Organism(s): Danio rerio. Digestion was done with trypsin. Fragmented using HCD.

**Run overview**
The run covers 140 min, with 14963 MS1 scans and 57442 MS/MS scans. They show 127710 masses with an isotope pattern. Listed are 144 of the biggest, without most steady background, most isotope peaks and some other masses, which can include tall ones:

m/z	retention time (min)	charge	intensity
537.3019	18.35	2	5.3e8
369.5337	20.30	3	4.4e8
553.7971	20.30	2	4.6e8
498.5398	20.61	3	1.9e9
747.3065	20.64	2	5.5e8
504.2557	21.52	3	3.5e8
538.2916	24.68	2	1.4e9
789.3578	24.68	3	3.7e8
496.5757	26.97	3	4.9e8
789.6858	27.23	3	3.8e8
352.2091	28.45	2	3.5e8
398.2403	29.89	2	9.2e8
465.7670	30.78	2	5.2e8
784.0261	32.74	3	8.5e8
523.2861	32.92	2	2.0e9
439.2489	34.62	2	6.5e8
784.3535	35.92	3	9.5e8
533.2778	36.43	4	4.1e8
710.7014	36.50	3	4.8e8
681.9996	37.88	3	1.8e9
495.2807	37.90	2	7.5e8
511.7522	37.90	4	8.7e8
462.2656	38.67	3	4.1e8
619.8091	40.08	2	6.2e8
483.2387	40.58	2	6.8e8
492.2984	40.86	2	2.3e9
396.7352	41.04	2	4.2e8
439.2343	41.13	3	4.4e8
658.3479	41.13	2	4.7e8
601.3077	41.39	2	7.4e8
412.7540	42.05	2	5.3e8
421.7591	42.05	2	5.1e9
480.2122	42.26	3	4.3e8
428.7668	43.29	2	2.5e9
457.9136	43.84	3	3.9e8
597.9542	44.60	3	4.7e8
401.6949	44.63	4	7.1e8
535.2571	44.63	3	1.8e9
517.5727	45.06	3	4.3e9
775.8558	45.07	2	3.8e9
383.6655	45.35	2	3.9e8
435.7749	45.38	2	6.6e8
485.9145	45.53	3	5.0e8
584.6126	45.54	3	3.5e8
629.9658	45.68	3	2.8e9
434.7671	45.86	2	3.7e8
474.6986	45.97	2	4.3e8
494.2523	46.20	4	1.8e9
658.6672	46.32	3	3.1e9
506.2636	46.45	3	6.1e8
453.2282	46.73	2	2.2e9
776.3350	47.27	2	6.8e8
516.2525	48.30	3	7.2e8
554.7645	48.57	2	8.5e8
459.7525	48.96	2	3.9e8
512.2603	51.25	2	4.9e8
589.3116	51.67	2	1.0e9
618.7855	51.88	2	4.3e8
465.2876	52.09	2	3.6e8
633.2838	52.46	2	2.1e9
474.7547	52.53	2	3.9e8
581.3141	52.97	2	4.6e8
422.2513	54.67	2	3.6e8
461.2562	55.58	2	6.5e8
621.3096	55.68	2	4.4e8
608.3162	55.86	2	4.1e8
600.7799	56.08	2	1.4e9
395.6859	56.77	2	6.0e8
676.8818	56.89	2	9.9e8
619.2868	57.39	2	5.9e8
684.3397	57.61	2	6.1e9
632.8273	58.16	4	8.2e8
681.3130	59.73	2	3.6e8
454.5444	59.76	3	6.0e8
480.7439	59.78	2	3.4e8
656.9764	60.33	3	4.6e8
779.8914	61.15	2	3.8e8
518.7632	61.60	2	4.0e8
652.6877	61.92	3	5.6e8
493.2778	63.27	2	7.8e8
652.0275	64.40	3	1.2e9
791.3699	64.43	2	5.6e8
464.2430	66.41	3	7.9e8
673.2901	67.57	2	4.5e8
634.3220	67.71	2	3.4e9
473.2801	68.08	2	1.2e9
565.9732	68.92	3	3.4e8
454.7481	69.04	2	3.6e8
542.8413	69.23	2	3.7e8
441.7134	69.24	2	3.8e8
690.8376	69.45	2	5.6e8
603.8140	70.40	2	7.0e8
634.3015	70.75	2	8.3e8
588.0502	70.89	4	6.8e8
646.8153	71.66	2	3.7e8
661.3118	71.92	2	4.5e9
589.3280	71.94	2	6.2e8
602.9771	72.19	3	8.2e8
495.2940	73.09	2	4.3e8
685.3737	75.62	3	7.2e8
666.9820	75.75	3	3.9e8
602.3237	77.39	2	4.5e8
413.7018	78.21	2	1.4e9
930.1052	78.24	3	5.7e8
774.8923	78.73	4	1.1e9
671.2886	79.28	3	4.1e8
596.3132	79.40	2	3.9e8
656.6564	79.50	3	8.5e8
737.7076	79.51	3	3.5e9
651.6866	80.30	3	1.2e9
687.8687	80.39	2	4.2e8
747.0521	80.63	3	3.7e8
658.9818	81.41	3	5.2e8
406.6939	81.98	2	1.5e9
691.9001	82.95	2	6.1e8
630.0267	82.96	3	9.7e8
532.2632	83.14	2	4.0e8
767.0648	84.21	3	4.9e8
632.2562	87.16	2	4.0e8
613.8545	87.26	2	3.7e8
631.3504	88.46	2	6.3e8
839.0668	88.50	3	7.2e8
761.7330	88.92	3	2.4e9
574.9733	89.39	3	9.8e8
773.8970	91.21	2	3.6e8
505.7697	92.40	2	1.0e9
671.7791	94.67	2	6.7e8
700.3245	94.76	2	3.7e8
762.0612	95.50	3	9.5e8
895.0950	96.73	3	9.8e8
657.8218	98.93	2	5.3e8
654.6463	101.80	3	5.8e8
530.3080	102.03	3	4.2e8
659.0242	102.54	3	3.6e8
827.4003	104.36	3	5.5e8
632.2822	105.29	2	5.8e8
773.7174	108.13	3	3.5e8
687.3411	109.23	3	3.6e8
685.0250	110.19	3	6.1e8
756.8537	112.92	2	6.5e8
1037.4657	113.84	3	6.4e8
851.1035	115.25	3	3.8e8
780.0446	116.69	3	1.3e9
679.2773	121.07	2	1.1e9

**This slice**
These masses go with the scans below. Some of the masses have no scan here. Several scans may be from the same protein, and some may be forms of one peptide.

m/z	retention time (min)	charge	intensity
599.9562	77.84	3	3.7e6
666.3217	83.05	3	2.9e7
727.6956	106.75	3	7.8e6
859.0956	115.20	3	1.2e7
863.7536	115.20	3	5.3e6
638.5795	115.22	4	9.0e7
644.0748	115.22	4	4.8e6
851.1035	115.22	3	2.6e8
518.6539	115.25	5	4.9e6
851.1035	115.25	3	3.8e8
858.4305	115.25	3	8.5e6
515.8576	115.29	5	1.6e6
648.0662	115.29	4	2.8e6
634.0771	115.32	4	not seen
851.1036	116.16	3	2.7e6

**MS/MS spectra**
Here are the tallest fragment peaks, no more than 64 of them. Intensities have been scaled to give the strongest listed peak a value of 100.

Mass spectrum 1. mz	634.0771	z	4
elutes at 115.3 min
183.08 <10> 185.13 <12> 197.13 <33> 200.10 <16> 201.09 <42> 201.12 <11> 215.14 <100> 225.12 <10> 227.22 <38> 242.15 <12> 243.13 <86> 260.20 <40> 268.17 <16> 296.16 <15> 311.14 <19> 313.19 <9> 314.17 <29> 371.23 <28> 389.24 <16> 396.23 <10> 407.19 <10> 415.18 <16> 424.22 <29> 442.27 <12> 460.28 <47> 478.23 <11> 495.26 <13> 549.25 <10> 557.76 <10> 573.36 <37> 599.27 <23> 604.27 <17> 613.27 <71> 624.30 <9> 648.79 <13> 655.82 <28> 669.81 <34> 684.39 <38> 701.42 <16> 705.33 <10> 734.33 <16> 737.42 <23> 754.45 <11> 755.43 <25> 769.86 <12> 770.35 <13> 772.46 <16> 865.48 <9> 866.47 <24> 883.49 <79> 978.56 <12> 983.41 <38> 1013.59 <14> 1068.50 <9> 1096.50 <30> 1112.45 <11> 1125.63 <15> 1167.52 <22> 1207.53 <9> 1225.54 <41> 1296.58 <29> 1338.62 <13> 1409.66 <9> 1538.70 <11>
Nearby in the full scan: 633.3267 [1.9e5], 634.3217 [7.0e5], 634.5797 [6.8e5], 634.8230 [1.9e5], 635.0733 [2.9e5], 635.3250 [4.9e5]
Candidate sequences: no peptide assigned

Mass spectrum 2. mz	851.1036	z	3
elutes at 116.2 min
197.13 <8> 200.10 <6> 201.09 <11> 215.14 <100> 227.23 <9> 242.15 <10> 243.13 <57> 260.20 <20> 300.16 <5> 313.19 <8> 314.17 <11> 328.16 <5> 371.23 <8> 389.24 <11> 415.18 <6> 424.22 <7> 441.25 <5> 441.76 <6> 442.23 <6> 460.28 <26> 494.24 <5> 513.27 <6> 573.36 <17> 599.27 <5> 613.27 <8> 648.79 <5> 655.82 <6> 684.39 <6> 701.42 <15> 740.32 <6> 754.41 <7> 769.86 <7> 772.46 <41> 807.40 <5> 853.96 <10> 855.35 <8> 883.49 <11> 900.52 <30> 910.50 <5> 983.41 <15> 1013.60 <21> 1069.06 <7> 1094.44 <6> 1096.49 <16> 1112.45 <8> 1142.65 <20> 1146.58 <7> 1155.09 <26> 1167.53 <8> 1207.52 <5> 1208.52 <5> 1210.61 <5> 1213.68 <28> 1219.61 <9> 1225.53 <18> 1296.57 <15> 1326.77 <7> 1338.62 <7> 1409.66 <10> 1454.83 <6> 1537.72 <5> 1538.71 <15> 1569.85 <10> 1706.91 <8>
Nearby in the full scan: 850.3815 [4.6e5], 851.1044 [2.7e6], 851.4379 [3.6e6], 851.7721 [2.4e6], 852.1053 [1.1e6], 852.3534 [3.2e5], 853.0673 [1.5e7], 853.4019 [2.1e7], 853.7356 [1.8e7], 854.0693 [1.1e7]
Candidate sequences:
#1 LEGDSTELHDQIAELQAQIAELK: 0.99
Identified fragments:
197.13 <8> [none] 200.10 <6> [int QA] 201.09 <11> [int AE] 215.14 <100> [a2] 227.23 <9> [none] 242.15 <10> [int QI] 243.13 <57> [b2] 260.20 <20> [y2] 300.16 <5> [b3] 313.19 <8> [int QIA] 314.17 <11> [int IAE] 328.16 <5> [int QAQ] 371.23 <8> [y3-H2O] 389.24 <11> [y3] 415.18 <6> [b4] 424.22 <7> [none] 441.25 <5> [int LQAQ] 441.76 <6> [y8-H2O++] 442.23 <6> [int QIAE] 460.28 <26> [y4] 494.24 <5> [int LHDQ] 513.27 <6> [none] 573.36 <17> [y5] 599.27 <5> [none] 613.27 <8> [b11++] 648.79 <5> [none] 655.82 <6> [none] 684.39 <6> [y6-NH3] 701.42 <15> [y6] 740.32 <6> [none] 754.41 <7> [none] 769.86 <7> [b14++] 772.46 <41> [y7] 807.40 <5> [none] 853.96 <10> [y15++] 855.35 <8> [none] 883.49 <11> [y8-NH3] 900.52 <30> [y8] 910.50 <5> [y16++] 983.41 <15> [none] 1013.60 <21> [y9] 1069.06 <7> [y19++] 1094.44 <6> [none] 1096.49 <16> [none] 1112.45 <8> [none] 1142.65 <20> [y10] 1146.58 <7> [y21-NH3++] 1155.09 <26> [y21++] 1167.53 <8> [none] 1207.52 <5> [b11-H2O] 1208.52 <5> [b11-H2O M+1] 1210.61 <5> [y22-H2O++] 1213.68 <28> [y11] 1219.61 <9> [y22++] 1225.53 <18> [b11] 1296.57 <15> [none] 1326.77 <7> [y12] 1338.62 <7> [b12] 1409.66 <10> [b13] 1454.83 <6> [y13] 1537.72 <5> [none] 1538.71 <15> [b14] 1569.85 <10> [y14] 1706.91 <8> [y15]

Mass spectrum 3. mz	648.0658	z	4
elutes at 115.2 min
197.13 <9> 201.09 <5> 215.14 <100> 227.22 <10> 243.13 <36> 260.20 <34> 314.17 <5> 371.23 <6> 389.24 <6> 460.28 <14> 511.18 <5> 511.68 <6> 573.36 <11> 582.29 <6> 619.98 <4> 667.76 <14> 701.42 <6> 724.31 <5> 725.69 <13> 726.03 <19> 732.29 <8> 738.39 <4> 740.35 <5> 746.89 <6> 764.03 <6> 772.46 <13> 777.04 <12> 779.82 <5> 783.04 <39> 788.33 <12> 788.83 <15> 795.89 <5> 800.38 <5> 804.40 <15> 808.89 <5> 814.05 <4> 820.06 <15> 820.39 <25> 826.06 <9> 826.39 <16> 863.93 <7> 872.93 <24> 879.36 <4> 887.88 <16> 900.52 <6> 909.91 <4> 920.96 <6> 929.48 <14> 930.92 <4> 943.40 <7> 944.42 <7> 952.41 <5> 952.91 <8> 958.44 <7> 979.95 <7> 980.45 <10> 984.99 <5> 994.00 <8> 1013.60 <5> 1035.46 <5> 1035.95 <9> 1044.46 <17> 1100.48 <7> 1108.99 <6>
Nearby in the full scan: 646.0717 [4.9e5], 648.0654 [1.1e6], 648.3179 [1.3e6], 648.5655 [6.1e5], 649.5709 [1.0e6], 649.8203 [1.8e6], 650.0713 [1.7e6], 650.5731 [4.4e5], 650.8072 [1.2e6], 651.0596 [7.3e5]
Compared with scan 2, the neutral mass is about 37.95 Da heavier. The peaks in common include scan 2's y2, y3, y4, y5, y6, y7, y8 and y9. Shifted by that mass, divided by the ion's charge: that scan's b14++ to 788.83, y15++ to 872.93, y16++ to 929.48.
Candidate sequences:
#1 LEGDSTELHDQIAELQAQIAELK with a calcium ion in place of two protons (+37.947 Da); the site is not settled: 0.90
Identified fragments:
197.13 <9> [none] 201.09 <5> [int AE] 215.14 <100> [a2] 227.22 <10> [none] 243.13 <36> [b2] 260.20 <34> [y2] 314.17 <5> [int IAE] 371.23 <6> [y3-H2O] 389.24 <6> [y3] 460.28 <14> [y4] 511.18 <5> [none] 511.68 <6> [none] 573.36 <11> [y5] 582.29 <6> [y15+++] 619.98 <4> [y16+++] 667.76 <14> [none] 701.42 <6> [y6] 724.31 <5> [b13++] 725.69 <13> [y19+++] 726.03 <19> [y19+++ M+1] 732.29 <8> [none] 738.39 <4> [none] 740.35 <5> [none] 746.89 <6> [none] 764.03 <6> [y20+++] 772.46 <13> [y7] 777.04 <12> [none] 779.82 <5> [b14-H2O++] 783.04 <39> [y21+++] 788.33 <12> [none] 788.83 <15> [b14++] 795.89 <5> [y14-NH3++] 800.38 <5> [none] 804.40 <15> [y14++] 808.89 <5> [none] 814.05 <4> [none] 820.06 <15> [none] 820.39 <25> [none] 826.06 <9> [y22+++] 826.39 <16> [y22+++ M+1] 863.93 <7> [y15-H2O++] 872.93 <24> [y15++] 879.36 <4> [none] 887.88 <16> [none] 900.52 <6> [y8] 909.91 <4> [none] 920.96 <6> [y16-NH3++] 929.48 <14> [y16++] 930.92 <4> [none] 943.40 <7> [none] 944.42 <7> [none] 952.41 <5> [none] 952.91 <8> [none] 958.44 <7> [none] 979.95 <7> [none] 980.45 <10> [none] 984.99 <5> [y17-H2O++] 994.00 <8> [y17++] 1013.60 <5> [y9] 1035.46 <5> [none] 1035.95 <9> [none] 1044.46 <17> [none] 1100.48 <7> [none] 1108.99 <6> [none]

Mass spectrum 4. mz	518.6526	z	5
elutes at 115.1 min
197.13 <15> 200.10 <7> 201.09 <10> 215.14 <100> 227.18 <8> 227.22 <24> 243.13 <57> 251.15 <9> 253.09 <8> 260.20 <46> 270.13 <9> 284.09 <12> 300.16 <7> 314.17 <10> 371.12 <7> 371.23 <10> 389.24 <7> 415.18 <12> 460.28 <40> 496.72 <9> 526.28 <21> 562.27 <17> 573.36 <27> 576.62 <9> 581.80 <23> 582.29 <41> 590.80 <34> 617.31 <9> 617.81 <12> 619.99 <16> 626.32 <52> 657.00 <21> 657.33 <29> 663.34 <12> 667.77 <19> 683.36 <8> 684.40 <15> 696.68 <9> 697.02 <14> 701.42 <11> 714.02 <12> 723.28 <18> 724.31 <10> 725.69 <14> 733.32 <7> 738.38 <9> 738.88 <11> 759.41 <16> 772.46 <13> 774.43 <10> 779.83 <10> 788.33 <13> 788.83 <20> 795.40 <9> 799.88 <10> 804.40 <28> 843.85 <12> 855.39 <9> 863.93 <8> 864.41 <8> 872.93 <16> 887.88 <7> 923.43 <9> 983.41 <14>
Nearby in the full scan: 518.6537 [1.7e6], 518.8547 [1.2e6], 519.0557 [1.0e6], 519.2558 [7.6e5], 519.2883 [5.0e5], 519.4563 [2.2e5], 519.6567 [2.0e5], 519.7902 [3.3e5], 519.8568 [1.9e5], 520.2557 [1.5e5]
Same neutral mass as scan 3, at another charge and at about the same time. A modification may sit on another residue here, which would move the fragments between the two sites. Recurring here: scan 3's y5, y6, y7, y14++, y15++, y15+++, y16+++ and y19+++.
Candidate sequences:
#1 LEGDSTELHDQIAELQAQIAELK with a calcium ion in place of two protons (+37.947 Da) (unlocalised): 0.90
Identified fragments:
197.13 <15> [none] 200.10 <7> [int QA] 201.09 <10> [int AE] 215.14 <100> [a2] 227.18 <8> [none] 227.22 <24> [none] 243.13 <57> [b2] 251.15 <9> [int LH] 253.09 <8> [int HD] 260.20 <46> [y2] 270.13 <9> [none] 284.09 <12> [none] 300.16 <7> [b3] 314.17 <10> [int IAE] 371.12 <7> [none] 371.23 <10> [y3-H2O] 389.24 <7> [y3] 415.18 <12> [b4] 460.28 <40> [y4] 496.72 <9> [none] 526.28 <21> [none] 562.27 <17> [none] 573.36 <27> [y5] 576.62 <9> [none] 581.80 <23> [y10-H2O++] 582.29 <41> [y15+++] 590.80 <34> [y10++] 617.31 <9> [y11-H2O++] 617.81 <12> [y11-H2O++ M+1] 619.99 <16> [y16+++] 626.32 <52> [y11++] 657.00 <21> [none] 657.33 <29> [none] 663.34 <12> [none] 667.77 <19> [none] 683.36 <8> [none] 684.40 <15> [y6-NH3] 696.68 <9> [y18+++] 697.02 <14> [y18+++ M+1] 701.42 <11> [y6] 714.02 <12> [none] 723.28 <18> [none] 724.31 <10> [none] 725.69 <14> [y19+++] 733.32 <7> [none] 738.38 <9> [y13-NH3++] 738.88 <11> [y13-NH3++ M+1] 759.41 <16> [none] 772.46 <13> [y7] 774.43 <10> [none] 779.83 <10> [b14-H2O++] 788.33 <13> [none] 788.83 <20> [b14++] 795.40 <9> [y14-H2O++] 799.88 <10> [none] 804.40 <28> [y14++] 843.85 <12> [none] 855.39 <9> [none] 863.93 <8> [y15-H2O++] 864.41 <8> [none] 872.93 <16> [y15++] 887.88 <7> [none] 923.43 <9> [none] 983.41 <14> [none]

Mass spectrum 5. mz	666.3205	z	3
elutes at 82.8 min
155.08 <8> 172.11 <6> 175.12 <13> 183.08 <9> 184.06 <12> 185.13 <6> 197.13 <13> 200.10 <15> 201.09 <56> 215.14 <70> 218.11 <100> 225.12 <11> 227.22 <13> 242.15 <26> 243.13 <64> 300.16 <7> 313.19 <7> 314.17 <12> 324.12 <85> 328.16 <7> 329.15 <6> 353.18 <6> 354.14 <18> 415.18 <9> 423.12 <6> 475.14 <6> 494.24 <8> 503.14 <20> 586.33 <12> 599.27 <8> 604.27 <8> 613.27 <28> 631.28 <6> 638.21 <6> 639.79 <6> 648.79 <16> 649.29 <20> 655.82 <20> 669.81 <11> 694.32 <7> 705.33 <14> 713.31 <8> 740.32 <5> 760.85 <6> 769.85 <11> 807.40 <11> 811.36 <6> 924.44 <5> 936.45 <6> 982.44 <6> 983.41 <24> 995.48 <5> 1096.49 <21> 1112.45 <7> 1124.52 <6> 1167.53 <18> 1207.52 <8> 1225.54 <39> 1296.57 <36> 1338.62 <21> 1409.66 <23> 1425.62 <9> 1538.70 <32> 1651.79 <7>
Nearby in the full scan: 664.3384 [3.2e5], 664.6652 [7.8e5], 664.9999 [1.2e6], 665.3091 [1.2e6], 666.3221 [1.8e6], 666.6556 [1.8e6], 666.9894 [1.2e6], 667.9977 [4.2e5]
Compared with scan 2, the neutral mass is about 554.35 Da lighter. The peaks in common include that scan's b3, b4, b11, b11++, b12, b13, b14 and b14++. Shifted by that mass: that scan's y7 to 218.11 (y2 here).
Candidate sequences:
#1 LEGDSTELHDQIAELQAQ: 0.99
Identified fragments:
155.08 <8> [none] 172.11 <6> [none] 175.12 <13> [none] 183.08 <9> [none] 184.06 <12> [none] 185.13 <6> [int IA] 197.13 <13> [none] 200.10 <15> [y2-H2O] 201.09 <56> [y2-NH3] 215.14 <70> [a2] 218.11 <100> [y2] 225.12 <11> [b2-H2O] 227.22 <13> [none] 242.15 <26> [int QI] 243.13 <64> [b2] 300.16 <7> [b3] 313.19 <7> [int QIA] 314.17 <12> [int IAE] 324.12 <85> [none] 328.16 <7> [y3-H2O] 329.15 <6> [y3-NH3] 353.18 <6> [none] 354.14 <18> [none] 415.18 <9> [b4] 423.12 <6> [none] 475.14 <6> [none] 494.24 <8> [int LHDQ] 503.14 <20> [none] 586.33 <12> [none] 599.27 <8> [none] 604.27 <8> [b11-H2O++] 613.27 <28> [b11++] 631.28 <6> [none] 638.21 <6> [none] 639.79 <6> [none] 648.79 <16> [none] 649.29 <20> [none] 655.82 <20> [none] 669.81 <11> [b12++] 694.32 <7> [none] 705.33 <14> [b13++] 713.31 <8> [none] 740.32 <5> [none] 760.85 <6> [b14-H2O++] 769.85 <11> [b14++] 807.40 <11> [none] 811.36 <6> [none] 924.44 <5> [none] 936.45 <6> [none] 982.44 <6> [b9] 983.41 <24> [none] 995.48 <5> [none] 1096.49 <21> [none] 1112.45 <7> [none] 1124.52 <6> [none] 1167.53 <18> [none] 1207.52 <8> [b11-H2O] 1225.54 <39> [b11] 1296.57 <36> [none] 1338.62 <21> [b12] 1409.66 <23> [b13] 1425.62 <9> [none] 1538.70 <32> [b14] 1651.79 <7> [b15]

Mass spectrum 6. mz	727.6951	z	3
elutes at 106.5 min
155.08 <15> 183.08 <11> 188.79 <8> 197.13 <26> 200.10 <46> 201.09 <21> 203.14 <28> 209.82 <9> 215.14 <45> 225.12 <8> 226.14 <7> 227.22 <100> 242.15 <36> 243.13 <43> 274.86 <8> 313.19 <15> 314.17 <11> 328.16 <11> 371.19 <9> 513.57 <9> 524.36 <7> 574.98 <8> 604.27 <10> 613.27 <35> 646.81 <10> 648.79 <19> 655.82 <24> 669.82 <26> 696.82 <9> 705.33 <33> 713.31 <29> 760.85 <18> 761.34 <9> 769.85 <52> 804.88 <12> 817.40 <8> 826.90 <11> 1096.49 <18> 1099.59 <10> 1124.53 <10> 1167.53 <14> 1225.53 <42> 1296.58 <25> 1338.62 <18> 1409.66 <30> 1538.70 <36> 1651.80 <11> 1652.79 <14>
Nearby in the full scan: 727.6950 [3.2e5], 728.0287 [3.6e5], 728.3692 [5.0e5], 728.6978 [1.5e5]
Against scan 5, this peptide measures about 184.12 Da heavier. Recurring here: that scan's b11, b11++, b12, b12++, b13, b13++, b14 and b14++.
Candidate sequences:
#1 LEGDSTELHDQIAELQAQIA: 0.90
Identified fragments:
155.08 <15> [none] 183.08 <11> [int AE-H2O] 188.79 <8> [none] 197.13 <26> [none] 200.10 <46> [int QA] 201.09 <21> [int AE] 203.14 <28> [y2] 209.82 <9> [none] 215.14 <45> [a2] 225.12 <8> [b2-H2O] 226.14 <7> [none] 227.22 <100> [none] 242.15 <36> [int QI] 243.13 <43> [b2] 274.86 <8> [none] 313.19 <15> [y3-H2O] 314.17 <11> [y3-NH3] 328.16 <11> [int QAQ] 371.19 <9> [int ELQ] 513.57 <9> [none] 524.36 <7> [none] 574.98 <8> [none] 604.27 <10> [b11-H2O++] 613.27 <35> [b11++] 646.81 <10> [none] 648.79 <19> [none] 655.82 <24> [none] 669.82 <26> [b12++] 696.82 <9> [b13-NH3++] 705.33 <33> [b13++] 713.31 <29> [none] 760.85 <18> [b14-H2O++] 761.34 <9> [b14-NH3++] 769.85 <52> [b14++] 804.88 <12> [none] 817.40 <8> [b15-H2O++] 826.90 <11> [none] 1096.49 <18> [none] 1099.59 <10> [none] 1124.53 <10> [none] 1167.53 <14> [none] 1225.53 <42> [b11] 1296.58 <25> [none] 1338.62 <18> [b12] 1409.66 <30> [b13] 1538.70 <36> [b14] 1651.80 <11> [none] 1652.79 <14> [none]

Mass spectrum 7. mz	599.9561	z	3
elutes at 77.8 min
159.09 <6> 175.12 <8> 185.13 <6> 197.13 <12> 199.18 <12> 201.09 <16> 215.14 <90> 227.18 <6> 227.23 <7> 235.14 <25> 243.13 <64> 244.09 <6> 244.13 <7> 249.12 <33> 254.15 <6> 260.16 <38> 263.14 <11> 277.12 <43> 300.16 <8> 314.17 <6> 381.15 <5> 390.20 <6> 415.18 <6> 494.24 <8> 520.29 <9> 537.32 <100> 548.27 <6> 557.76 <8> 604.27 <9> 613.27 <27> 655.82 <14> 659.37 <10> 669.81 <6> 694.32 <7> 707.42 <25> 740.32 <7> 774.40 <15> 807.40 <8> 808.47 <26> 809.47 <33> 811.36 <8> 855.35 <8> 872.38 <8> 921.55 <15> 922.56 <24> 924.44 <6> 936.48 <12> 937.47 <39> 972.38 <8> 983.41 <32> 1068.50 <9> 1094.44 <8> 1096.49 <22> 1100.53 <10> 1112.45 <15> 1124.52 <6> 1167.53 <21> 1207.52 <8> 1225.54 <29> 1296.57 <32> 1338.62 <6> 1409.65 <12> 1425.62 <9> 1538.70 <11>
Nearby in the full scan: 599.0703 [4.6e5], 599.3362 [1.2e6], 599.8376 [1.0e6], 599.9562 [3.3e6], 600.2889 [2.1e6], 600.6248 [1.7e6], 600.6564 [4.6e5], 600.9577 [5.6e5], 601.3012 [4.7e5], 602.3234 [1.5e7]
Compared with scan 5, this peptide measures about 199.09 Da lighter. Recurring here: that scan's b3, b4, b11, b11++, b12, b12++, b13 and b14.
Candidate sequences:
#1 LEGDSTELHDQIAELQ: 0.85
#2 something unlisted: 0.15
Identified fragments:
159.09 <6> [none] 175.12 <8> [none] 185.13 <6> [none] 197.13 <12> [none] 199.18 <12> [none] 201.09 <16> [none] 215.14 <90> [a2] 227.18 <6> [none] 227.23 <7> [none] 235.14 <25> [none] 243.13 <64> [b2] 244.09 <6> [none] 244.13 <7> [none] 249.12 <33> [none] 254.15 <6> [none] 260.16 <38> [y2] 263.14 <11> [none] 277.12 <43> [none] 300.16 <8> [b3] 314.17 <6> [int IAE] 381.15 <5> [int HDQ] 390.20 <6> [none] 415.18 <6> [b4] 494.24 <8> [int LHDQ] 520.29 <9> [none] 537.32 <100> [none] 548.27 <6> [none] 557.76 <8> [none] 604.27 <9> [b11-H2O++] 613.27 <27> [b11++] 655.82 <14> [none] 659.37 <10> [none] 669.81 <6> [b12++] 694.32 <7> [none] 707.42 <25> [none] 740.32 <7> [none] 774.40 <15> [none] 807.40 <8> [none] 808.47 <26> [none] 809.47 <33> [none] 811.36 <8> [none] 855.35 <8> [none] 872.38 <8> [none] 921.55 <15> [none] 922.56 <24> [none] 924.44 <6> [none] 936.48 <12> [none] 937.47 <39> [none] 972.38 <8> [none] 983.41 <32> [none] 1068.50 <9> [none] 1094.44 <8> [none] 1096.49 <22> [none] 1100.53 <10> [none] 1112.45 <15> [none] 1124.52 <6> [none] 1167.53 <21> [none] 1207.52 <8> [b11-H2O] 1225.54 <29> [b11] 1296.57 <32> [none] 1338.62 <6> [b12] 1409.65 <12> [b13] 1425.62 <9> [none] 1538.70 <11> [b14]

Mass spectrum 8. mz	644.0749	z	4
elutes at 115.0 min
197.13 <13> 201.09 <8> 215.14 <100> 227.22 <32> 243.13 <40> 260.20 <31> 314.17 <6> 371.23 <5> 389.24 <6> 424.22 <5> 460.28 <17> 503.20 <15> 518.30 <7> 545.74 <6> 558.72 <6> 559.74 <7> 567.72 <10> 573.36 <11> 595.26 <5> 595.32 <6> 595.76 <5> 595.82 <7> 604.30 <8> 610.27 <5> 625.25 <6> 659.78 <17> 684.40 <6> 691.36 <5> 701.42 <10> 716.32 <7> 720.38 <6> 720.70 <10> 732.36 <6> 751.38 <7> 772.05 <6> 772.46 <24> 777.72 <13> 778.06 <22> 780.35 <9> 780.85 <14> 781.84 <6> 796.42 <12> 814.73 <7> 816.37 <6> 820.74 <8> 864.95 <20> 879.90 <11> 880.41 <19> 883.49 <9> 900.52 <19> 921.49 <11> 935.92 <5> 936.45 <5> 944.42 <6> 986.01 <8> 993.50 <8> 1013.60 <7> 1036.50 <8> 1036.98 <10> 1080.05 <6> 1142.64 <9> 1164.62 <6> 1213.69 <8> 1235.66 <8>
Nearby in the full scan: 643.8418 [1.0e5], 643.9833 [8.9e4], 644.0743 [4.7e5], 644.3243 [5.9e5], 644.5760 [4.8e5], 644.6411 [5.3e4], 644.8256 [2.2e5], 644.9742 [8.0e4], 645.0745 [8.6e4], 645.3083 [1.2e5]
Relative to scan 2, the neutral mass is about 21.98 Da heavier. The peaks in common include scan 2's y2, y3, y4, y5, y6, y7, y8 and y9. Moved by the same mass, divided by the ion's charge: that scan's b14++ to 780.85, y10 to 1164.62, y11 to 1235.66, y15++ to 864.95, y16++ to 921.49.
Candidate sequences:
#1 LEGDSTELHDQIAELQAQIAELK with a sodium ion in place of a proton (+21.982 Da) (unlocalised): 0.90
Identified fragments:
197.13 <13> [none] 201.09 <8> [int AE] 215.14 <100> [a2] 227.22 <32> [none] 243.13 <40> [b2] 260.20 <31> [y2] 314.17 <6> [int IAE] 371.23 <5> [y3-H2O] 389.24 <6> [y3] 424.22 <5> [none] 460.28 <17> [y4] 503.20 <15> [none] 518.30 <7> [none] 545.74 <6> [none] 558.72 <6> [none] 559.74 <7> [none] 567.72 <10> [none] 573.36 <11> [y5] 595.26 <5> [none] 595.32 <6> [none] 595.76 <5> [none] 595.82 <7> [none] 604.30 <8> [none] 610.27 <5> [none] 625.25 <6> [none] 659.78 <17> [none] 684.40 <6> [y6-NH3] 691.36 <5> [y18+++] 701.42 <10> [y6] 716.32 <7> [none] 720.38 <6> [y19+++] 720.70 <10> [y19+++ M+1] 732.36 <6> [none] 751.38 <7> [none] 772.05 <6> [none] 772.46 <24> [y7] 777.72 <13> [y21+++] 778.06 <22> [y21+++ M+1] 780.35 <9> [none] 780.85 <14> [b14++] 781.84 <6> [none] 796.42 <12> [y14++] 814.73 <7> [none] 816.37 <6> [none] 820.74 <8> [y22+++] 864.95 <20> [y15++] 879.90 <11> [none] 880.41 <19> [none] 883.49 <9> [y8-NH3] 900.52 <19> [y8] 921.49 <11> [y16++] 935.92 <5> [none] 936.45 <5> [none] 944.42 <6> [none] 986.01 <8> [y17++] 993.50 <8> [none] 1013.60 <7> [y9] 1036.50 <8> [none] 1036.98 <10> [none] 1080.05 <6> [y19++] 1142.64 <9> [none] 1164.62 <6> [y10] 1213.69 <8> [none] 1235.66 <8> [y11]

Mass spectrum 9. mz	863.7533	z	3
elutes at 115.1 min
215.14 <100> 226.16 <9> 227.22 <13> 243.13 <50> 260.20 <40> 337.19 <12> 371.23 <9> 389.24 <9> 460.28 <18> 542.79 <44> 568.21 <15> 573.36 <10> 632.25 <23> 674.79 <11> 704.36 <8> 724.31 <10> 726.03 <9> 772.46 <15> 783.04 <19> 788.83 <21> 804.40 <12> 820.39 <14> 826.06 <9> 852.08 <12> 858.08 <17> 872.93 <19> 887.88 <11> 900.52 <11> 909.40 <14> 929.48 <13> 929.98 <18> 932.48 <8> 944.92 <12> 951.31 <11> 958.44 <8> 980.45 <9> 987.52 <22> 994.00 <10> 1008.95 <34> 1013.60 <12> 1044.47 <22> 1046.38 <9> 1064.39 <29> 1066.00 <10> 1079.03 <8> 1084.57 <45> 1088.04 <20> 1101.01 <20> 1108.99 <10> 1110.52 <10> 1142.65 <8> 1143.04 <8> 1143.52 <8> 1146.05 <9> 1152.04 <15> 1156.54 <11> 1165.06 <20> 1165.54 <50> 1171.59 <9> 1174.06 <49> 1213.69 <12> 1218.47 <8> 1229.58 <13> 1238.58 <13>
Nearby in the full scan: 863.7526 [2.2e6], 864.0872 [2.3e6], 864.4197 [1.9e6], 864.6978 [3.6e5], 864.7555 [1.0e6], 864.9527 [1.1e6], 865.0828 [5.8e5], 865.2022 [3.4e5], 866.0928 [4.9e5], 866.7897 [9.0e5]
Same neutral mass as scan 3, at another charge and at about the same time. Shared peaks include that scan's y8, y9, y14++, y15++, y16++, y17++, y21+++ and y22+++.
Candidate sequences:
#1 LEGDSTELHDQIAELQAQIAELK with a calcium ion in place of two protons (+37.947 Da) (unlocalised): 0.90
Identified fragments:
215.14 <100> [a2] 226.16 <9> [none] 227.22 <13> [none] 243.13 <50> [b2] 260.20 <40> [y2] 337.19 <12> [none] 371.23 <9> [y3-H2O] 389.24 <9> [y3] 460.28 <18> [y4] 542.79 <44> [none] 568.21 <15> [b10++] 573.36 <10> [y5] 632.25 <23> [b11++] 674.79 <11> [none] 704.36 <8> [none] 724.31 <10> [b13++] 726.03 <9> [none] 772.46 <15> [y7] 783.04 <19> [y21+++] 788.83 <21> [b14++] 804.40 <12> [y14++] 820.39 <14> [none] 826.06 <9> [y22+++] 852.08 <12> [none] 858.08 <17> [prec-NH3+++] 872.93 <19> [y15++] 887.88 <11> [none] 900.52 <11> [y8] 909.40 <14> [b16++] 929.48 <13> [y16++] 929.98 <18> [y16++ M+1] 932.48 <8> [none] 944.92 <12> [b17++] 951.31 <11> [none] 958.44 <8> [none] 980.45 <9> [none] 987.52 <22> [none] 994.00 <10> [y17++] 1008.95 <34> [b18++] 1013.60 <12> [y9] 1044.47 <22> [none] 1046.38 <9> [none] 1064.39 <29> [none] 1066.00 <10> [none] 1079.03 <8> [y19-H2O++] 1084.57 <45> [none] 1088.04 <20> [y19++] 1101.01 <20> [b20++] 1108.99 <10> [none] 1110.52 <10> [none] 1142.65 <8> [y10] 1143.04 <8> [none] 1143.52 <8> [none] 1146.05 <9> [none] 1152.04 <15> [none] 1156.54 <11> [none] 1165.06 <20> [y21-H2O++] 1165.54 <50> [none] 1171.59 <9> [none] 1174.06 <49> [y21++] 1213.69 <12> [y11] 1218.47 <8> [none] 1229.58 <13> [y22-H2O++] 1238.58 <13> [y22++]

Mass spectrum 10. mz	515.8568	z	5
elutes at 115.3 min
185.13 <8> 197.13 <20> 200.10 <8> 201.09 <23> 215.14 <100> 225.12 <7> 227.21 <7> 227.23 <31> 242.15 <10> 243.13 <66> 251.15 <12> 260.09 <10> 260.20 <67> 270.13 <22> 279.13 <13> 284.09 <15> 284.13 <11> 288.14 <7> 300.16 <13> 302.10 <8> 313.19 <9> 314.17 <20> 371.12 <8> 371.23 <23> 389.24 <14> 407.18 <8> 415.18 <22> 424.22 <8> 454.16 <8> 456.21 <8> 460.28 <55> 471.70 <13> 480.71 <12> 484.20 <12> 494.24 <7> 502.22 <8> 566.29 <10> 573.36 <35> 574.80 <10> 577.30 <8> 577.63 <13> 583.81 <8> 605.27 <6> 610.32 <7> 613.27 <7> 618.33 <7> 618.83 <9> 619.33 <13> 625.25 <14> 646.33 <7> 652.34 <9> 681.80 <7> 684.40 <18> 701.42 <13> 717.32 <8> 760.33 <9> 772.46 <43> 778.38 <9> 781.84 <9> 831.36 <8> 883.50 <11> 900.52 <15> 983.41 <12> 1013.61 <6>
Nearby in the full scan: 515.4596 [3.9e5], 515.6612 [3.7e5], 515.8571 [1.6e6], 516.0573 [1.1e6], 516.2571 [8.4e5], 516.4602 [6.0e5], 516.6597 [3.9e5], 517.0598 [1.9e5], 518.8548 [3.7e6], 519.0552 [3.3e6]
Against scan 2, the neutral mass is about 23.96 Da heavier. Shared peaks include scan 2's y2, y3, y4, y5, y6, y7, y8 and y9. Moved by the same mass, divided by the ion's charge: scan 2's b14++ to 781.84.
Candidate sequences:
#1 LEGDSTELHDQIAELQAQIAELK with an aluminium ion in place of three protons (+23.958 Da) (unlocalised): 0.90
Identified fragments:
185.13 <8> [int IA] 197.13 <20> [none] 200.10 <8> [int QA] 201.09 <23> [int AE] 215.14 <100> [a2] 225.12 <7> [b2-H2O] 227.21 <7> [none] 227.23 <31> [none] 242.15 <10> [int QI] 243.13 <66> [b2] 251.15 <12> [int LH] 260.09 <10> [int GDS] 260.20 <67> [y2] 270.13 <22> [none] 279.13 <13> [none] 284.09 <15> [int EGD-H2O] 284.13 <11> [none] 288.14 <7> [none] 300.16 <13> [b3] 302.10 <8> [int EGD] 313.19 <9> [int QIA] 314.17 <20> [int IAE] 371.12 <8> [none] 371.23 <23> [y3-H2O] 389.24 <14> [y3] 407.18 <8> [none] 415.18 <22> [b4] 424.22 <8> [none] 454.16 <8> [none] 456.21 <8> [none] 460.28 <55> [y4] 471.70 <13> [none] 480.71 <12> [none] 484.20 <12> [b5-H2O] 494.24 <7> [int LHDQ] 502.22 <8> [b5] 566.29 <10> [none] 573.36 <35> [y5] 574.80 <10> [y10-H2O++] 577.30 <8> [none] 577.63 <13> [y15+++] 583.81 <8> [y10++] 605.27 <6> [none] 610.32 <7> [y11-H2O++] 613.27 <7> [b11++] 618.33 <7> [none] 618.83 <9> [none] 619.33 <13> [y11++] 625.25 <14> [none] 646.33 <7> [none] 652.34 <9> [none] 681.80 <7> [none] 684.40 <18> [y6-NH3] 701.42 <13> [y6] 717.32 <8> [none] 760.33 <9> [none] 772.46 <43> [y7] 778.38 <9> [y21+++] 781.84 <9> [b14++] 831.36 <8> [none] 883.50 <11> [y8-NH3] 900.52 <15> [y8] 983.41 <12> [none] 1013.61 <6> [y9]

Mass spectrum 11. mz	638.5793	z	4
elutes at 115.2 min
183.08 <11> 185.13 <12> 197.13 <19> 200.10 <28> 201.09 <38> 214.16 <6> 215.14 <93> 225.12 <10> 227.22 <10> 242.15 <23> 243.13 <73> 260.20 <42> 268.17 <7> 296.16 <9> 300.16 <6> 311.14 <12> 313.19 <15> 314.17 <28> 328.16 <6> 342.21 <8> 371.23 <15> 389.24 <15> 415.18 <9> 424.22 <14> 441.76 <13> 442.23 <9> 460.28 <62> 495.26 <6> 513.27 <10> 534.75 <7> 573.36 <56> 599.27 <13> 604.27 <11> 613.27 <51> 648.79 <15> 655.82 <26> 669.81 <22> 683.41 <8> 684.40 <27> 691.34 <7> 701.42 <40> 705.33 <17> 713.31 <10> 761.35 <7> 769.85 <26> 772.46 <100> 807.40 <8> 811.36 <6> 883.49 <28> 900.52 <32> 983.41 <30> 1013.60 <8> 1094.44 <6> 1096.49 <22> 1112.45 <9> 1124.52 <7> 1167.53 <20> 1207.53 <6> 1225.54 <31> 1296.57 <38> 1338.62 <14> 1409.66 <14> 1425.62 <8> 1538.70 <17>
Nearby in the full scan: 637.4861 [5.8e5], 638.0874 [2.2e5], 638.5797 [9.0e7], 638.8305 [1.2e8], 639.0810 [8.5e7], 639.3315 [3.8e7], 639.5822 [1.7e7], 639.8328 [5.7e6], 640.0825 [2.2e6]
Same neutral mass as scan 2, at another charge. The peaks in common include that scan's y2, y3, y4, y5, y6, y7, y8 and y9.
Candidate sequences:
#1 LEGDSTELHDQIAELQAQIAELK: 0.99
Identified fragments:
183.08 <11> [int AE-H2O] 185.13 <12> [int IA] 197.13 <19> [none] 200.10 <28> [int QA] 201.09 <38> [int AE] 214.16 <6> [int QI-CO] 215.14 <93> [a2] 225.12 <10> [b2-H2O] 227.22 <10> [none] 242.15 <23> [int QI] 243.13 <73> [b2] 260.20 <42> [y2] 268.17 <7> [none] 296.16 <9> [int IAE-H2O] 300.16 <6> [b3] 311.14 <12> [none] 313.19 <15> [int QIA] 314.17 <28> [int IAE] 328.16 <6> [int QAQ] 342.21 <8> [y6-H2O++] 371.23 <15> [y3-H2O] 389.24 <15> [y3] 415.18 <9> [b4] 424.22 <14> [none] 441.76 <13> [y8-H2O++] 442.23 <9> [none] 460.28 <62> [y4] 495.26 <6> [none] 513.27 <10> [none] 534.75 <7> [none] 573.36 <56> [y5] 599.27 <13> [none] 604.27 <11> [b11-H2O++] 613.27 <51> [b11++] 648.79 <15> [none] 655.82 <26> [none] 669.81 <22> [b12++] 683.41 <8> [y6-H2O] 684.40 <27> [y6-NH3] 691.34 <7> [none] 701.42 <40> [y6] 705.33 <17> [b13++] 713.31 <10> [none] 761.35 <7> [b14-NH3++] 769.85 <26> [b14++] 772.46 <100> [y7] 807.40 <8> [none] 811.36 <6> [none] 883.49 <28> [y8-NH3] 900.52 <32> [y8] 983.41 <30> [none] 1013.60 <8> [y9] 1094.44 <6> [none] 1096.49 <22> [none] 1112.45 <9> [none] 1124.52 <7> [none] 1167.53 <20> [none] 1207.53 <6> [b11-H2O] 1225.54 <31> [b11] 1296.57 <38> [none] 1338.62 <14> [b12] 1409.66 <14> [b13] 1425.62 <8> [none] 1538.70 <17> [b14]

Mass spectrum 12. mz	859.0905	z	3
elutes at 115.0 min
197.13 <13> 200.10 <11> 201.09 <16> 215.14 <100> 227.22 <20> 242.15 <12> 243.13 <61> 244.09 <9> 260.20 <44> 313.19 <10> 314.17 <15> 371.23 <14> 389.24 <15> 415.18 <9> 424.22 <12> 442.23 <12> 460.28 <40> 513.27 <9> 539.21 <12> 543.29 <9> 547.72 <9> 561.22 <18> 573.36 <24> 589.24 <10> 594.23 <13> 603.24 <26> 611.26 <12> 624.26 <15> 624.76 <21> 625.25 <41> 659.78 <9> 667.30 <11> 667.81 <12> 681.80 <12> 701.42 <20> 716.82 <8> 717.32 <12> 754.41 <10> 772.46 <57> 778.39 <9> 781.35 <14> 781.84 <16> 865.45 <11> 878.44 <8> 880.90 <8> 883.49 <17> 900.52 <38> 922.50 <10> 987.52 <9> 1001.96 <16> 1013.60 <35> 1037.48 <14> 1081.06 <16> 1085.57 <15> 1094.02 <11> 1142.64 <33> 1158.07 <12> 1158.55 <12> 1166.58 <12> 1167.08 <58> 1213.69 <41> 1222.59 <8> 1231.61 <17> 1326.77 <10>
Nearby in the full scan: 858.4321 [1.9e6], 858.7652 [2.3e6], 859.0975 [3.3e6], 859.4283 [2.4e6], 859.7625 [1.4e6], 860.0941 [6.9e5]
Same neutral mass as scan 10, at another charge and at about the same time. A modification may sit on another residue here, which would move the fragments between the two sites. The peaks in common include scan 10's y2, y3, y4, y5, y6, y7, y8 and y9.
Candidate sequences:
#1 LEGDSTELHDQIAELQAQIAELK plus an aluminium ion in place of three protons (+23.958 Da), site not determined: 0.90
Identified fragments:
197.13 <13> [none] 200.10 <11> [int QA] 201.09 <16> [int AE] 215.14 <100> [a2] 227.22 <20> [none] 242.15 <12> [int QI] 243.13 <61> [b2] 244.09 <9> [int DQ] 260.20 <44> [y2] 313.19 <10> [int QIA] 314.17 <15> [int IAE] 371.23 <14> [y3-H2O] 389.24 <15> [y3] 415.18 <9> [b4] 424.22 <12> [none] 442.23 <12> [none] 460.28 <40> [y4] 513.27 <9> [none] 539.21 <12> [none] 543.29 <9> [none] 547.72 <9> [none] 561.22 <18> [b10++] 573.36 <24> [y5] 589.24 <10> [none] 594.23 <13> [none] 603.24 <26> [none] 611.26 <12> [none] 624.26 <15> [none] 624.76 <21> [none] 625.25 <41> [b11++] 659.78 <9> [none] 667.30 <11> [none] 667.81 <12> [none] 681.80 <12> [b12++] 701.42 <20> [y6] 716.82 <8> [none] 717.32 <12> [b13++] 754.41 <10> [none] 772.46 <57> [y7] 778.39 <9> [none] 781.35 <14> [none] 781.84 <16> [b14++] 865.45 <11> [none] 878.44 <8> [none] 880.90 <8> [none] 883.49 <17> [y8-NH3] 900.52 <38> [y8] 922.50 <10> [none] 987.52 <9> [none] 1001.96 <16> [b18++] 1013.60 <35> [y9] 1037.48 <14> [none] 1081.06 <16> [y19++] 1085.57 <15> [none] 1094.02 <11> [b20++] 1142.64 <33> [y10] 1158.07 <12> [y21-H2O++] 1158.55 <12> [b21++] 1166.58 <12> [none] 1167.08 <58> [y21++] 1213.69 <41> [y11] 1222.59 <8> [y22-H2O++] 1231.61 <17> [y22++] 1326.77 <10> [y12]

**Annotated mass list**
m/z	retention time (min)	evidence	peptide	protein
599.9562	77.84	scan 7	LEGDSTELHDQIAELQ	myh9b
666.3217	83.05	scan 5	LEGDSTELHDQIAELQAQ	myh9b
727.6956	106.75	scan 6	LEGDSTELHDQIAELQAQIA	myh9b
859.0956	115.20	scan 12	LEGDSTELHDQIAELQAQIAELK with an aluminium ion in place of three protons (+23.958 Da) (unlocalised)	myh9b
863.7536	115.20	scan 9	LEGDSTELHDQIAELQAQIAELK, carrying a calcium ion in place of two protons (+37.947 Da) at an undetermined site	myh9b
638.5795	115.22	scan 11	LEGDSTELHDQIAELQAQIAELK	myh9b
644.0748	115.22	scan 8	LEGDSTELHDQIAELQAQIAELK with a sodium ion in place of a proton (+21.982 Da) (unlocalised)	myh9b
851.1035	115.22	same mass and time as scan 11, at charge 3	LEGDSTELHDQIAELQAQIAELK	myh9b
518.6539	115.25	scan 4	LEGDSTELHDQIAELQAQIAELK plus a calcium ion in place of two protons (+37.947 Da), site not determined	myh9b
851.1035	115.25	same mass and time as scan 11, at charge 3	LEGDSTELHDQIAELQAQIAELK	myh9b
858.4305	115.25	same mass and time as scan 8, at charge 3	LEGDSTELHDQIAELQAQIAELK with a sodium ion in place of a proton (+21.982 Da); the site is not settled	myh9b
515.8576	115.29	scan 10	LEGDSTELHDQIAELQAQIAELK with an aluminium ion in place of three protons (+23.958 Da); the site is not settled	myh9b
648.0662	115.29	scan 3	LEGDSTELHDQIAELQAQIAELK with a calcium ion in place of two protons (+37.947 Da) (unlocalised)	myh9b
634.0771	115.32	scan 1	no label	-
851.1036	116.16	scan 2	LEGDSTELHDQIAELQAQIAELK	myh9b

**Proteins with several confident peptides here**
- Scans 2, 3, 4, 5, 6, 7, 8, 9, 10, 11 and 12: 4 peptides of Myosin-9 isoform X1 (myh9b, A0AC58J082). These scans cover residues 1056-1078 of its 1960 residues.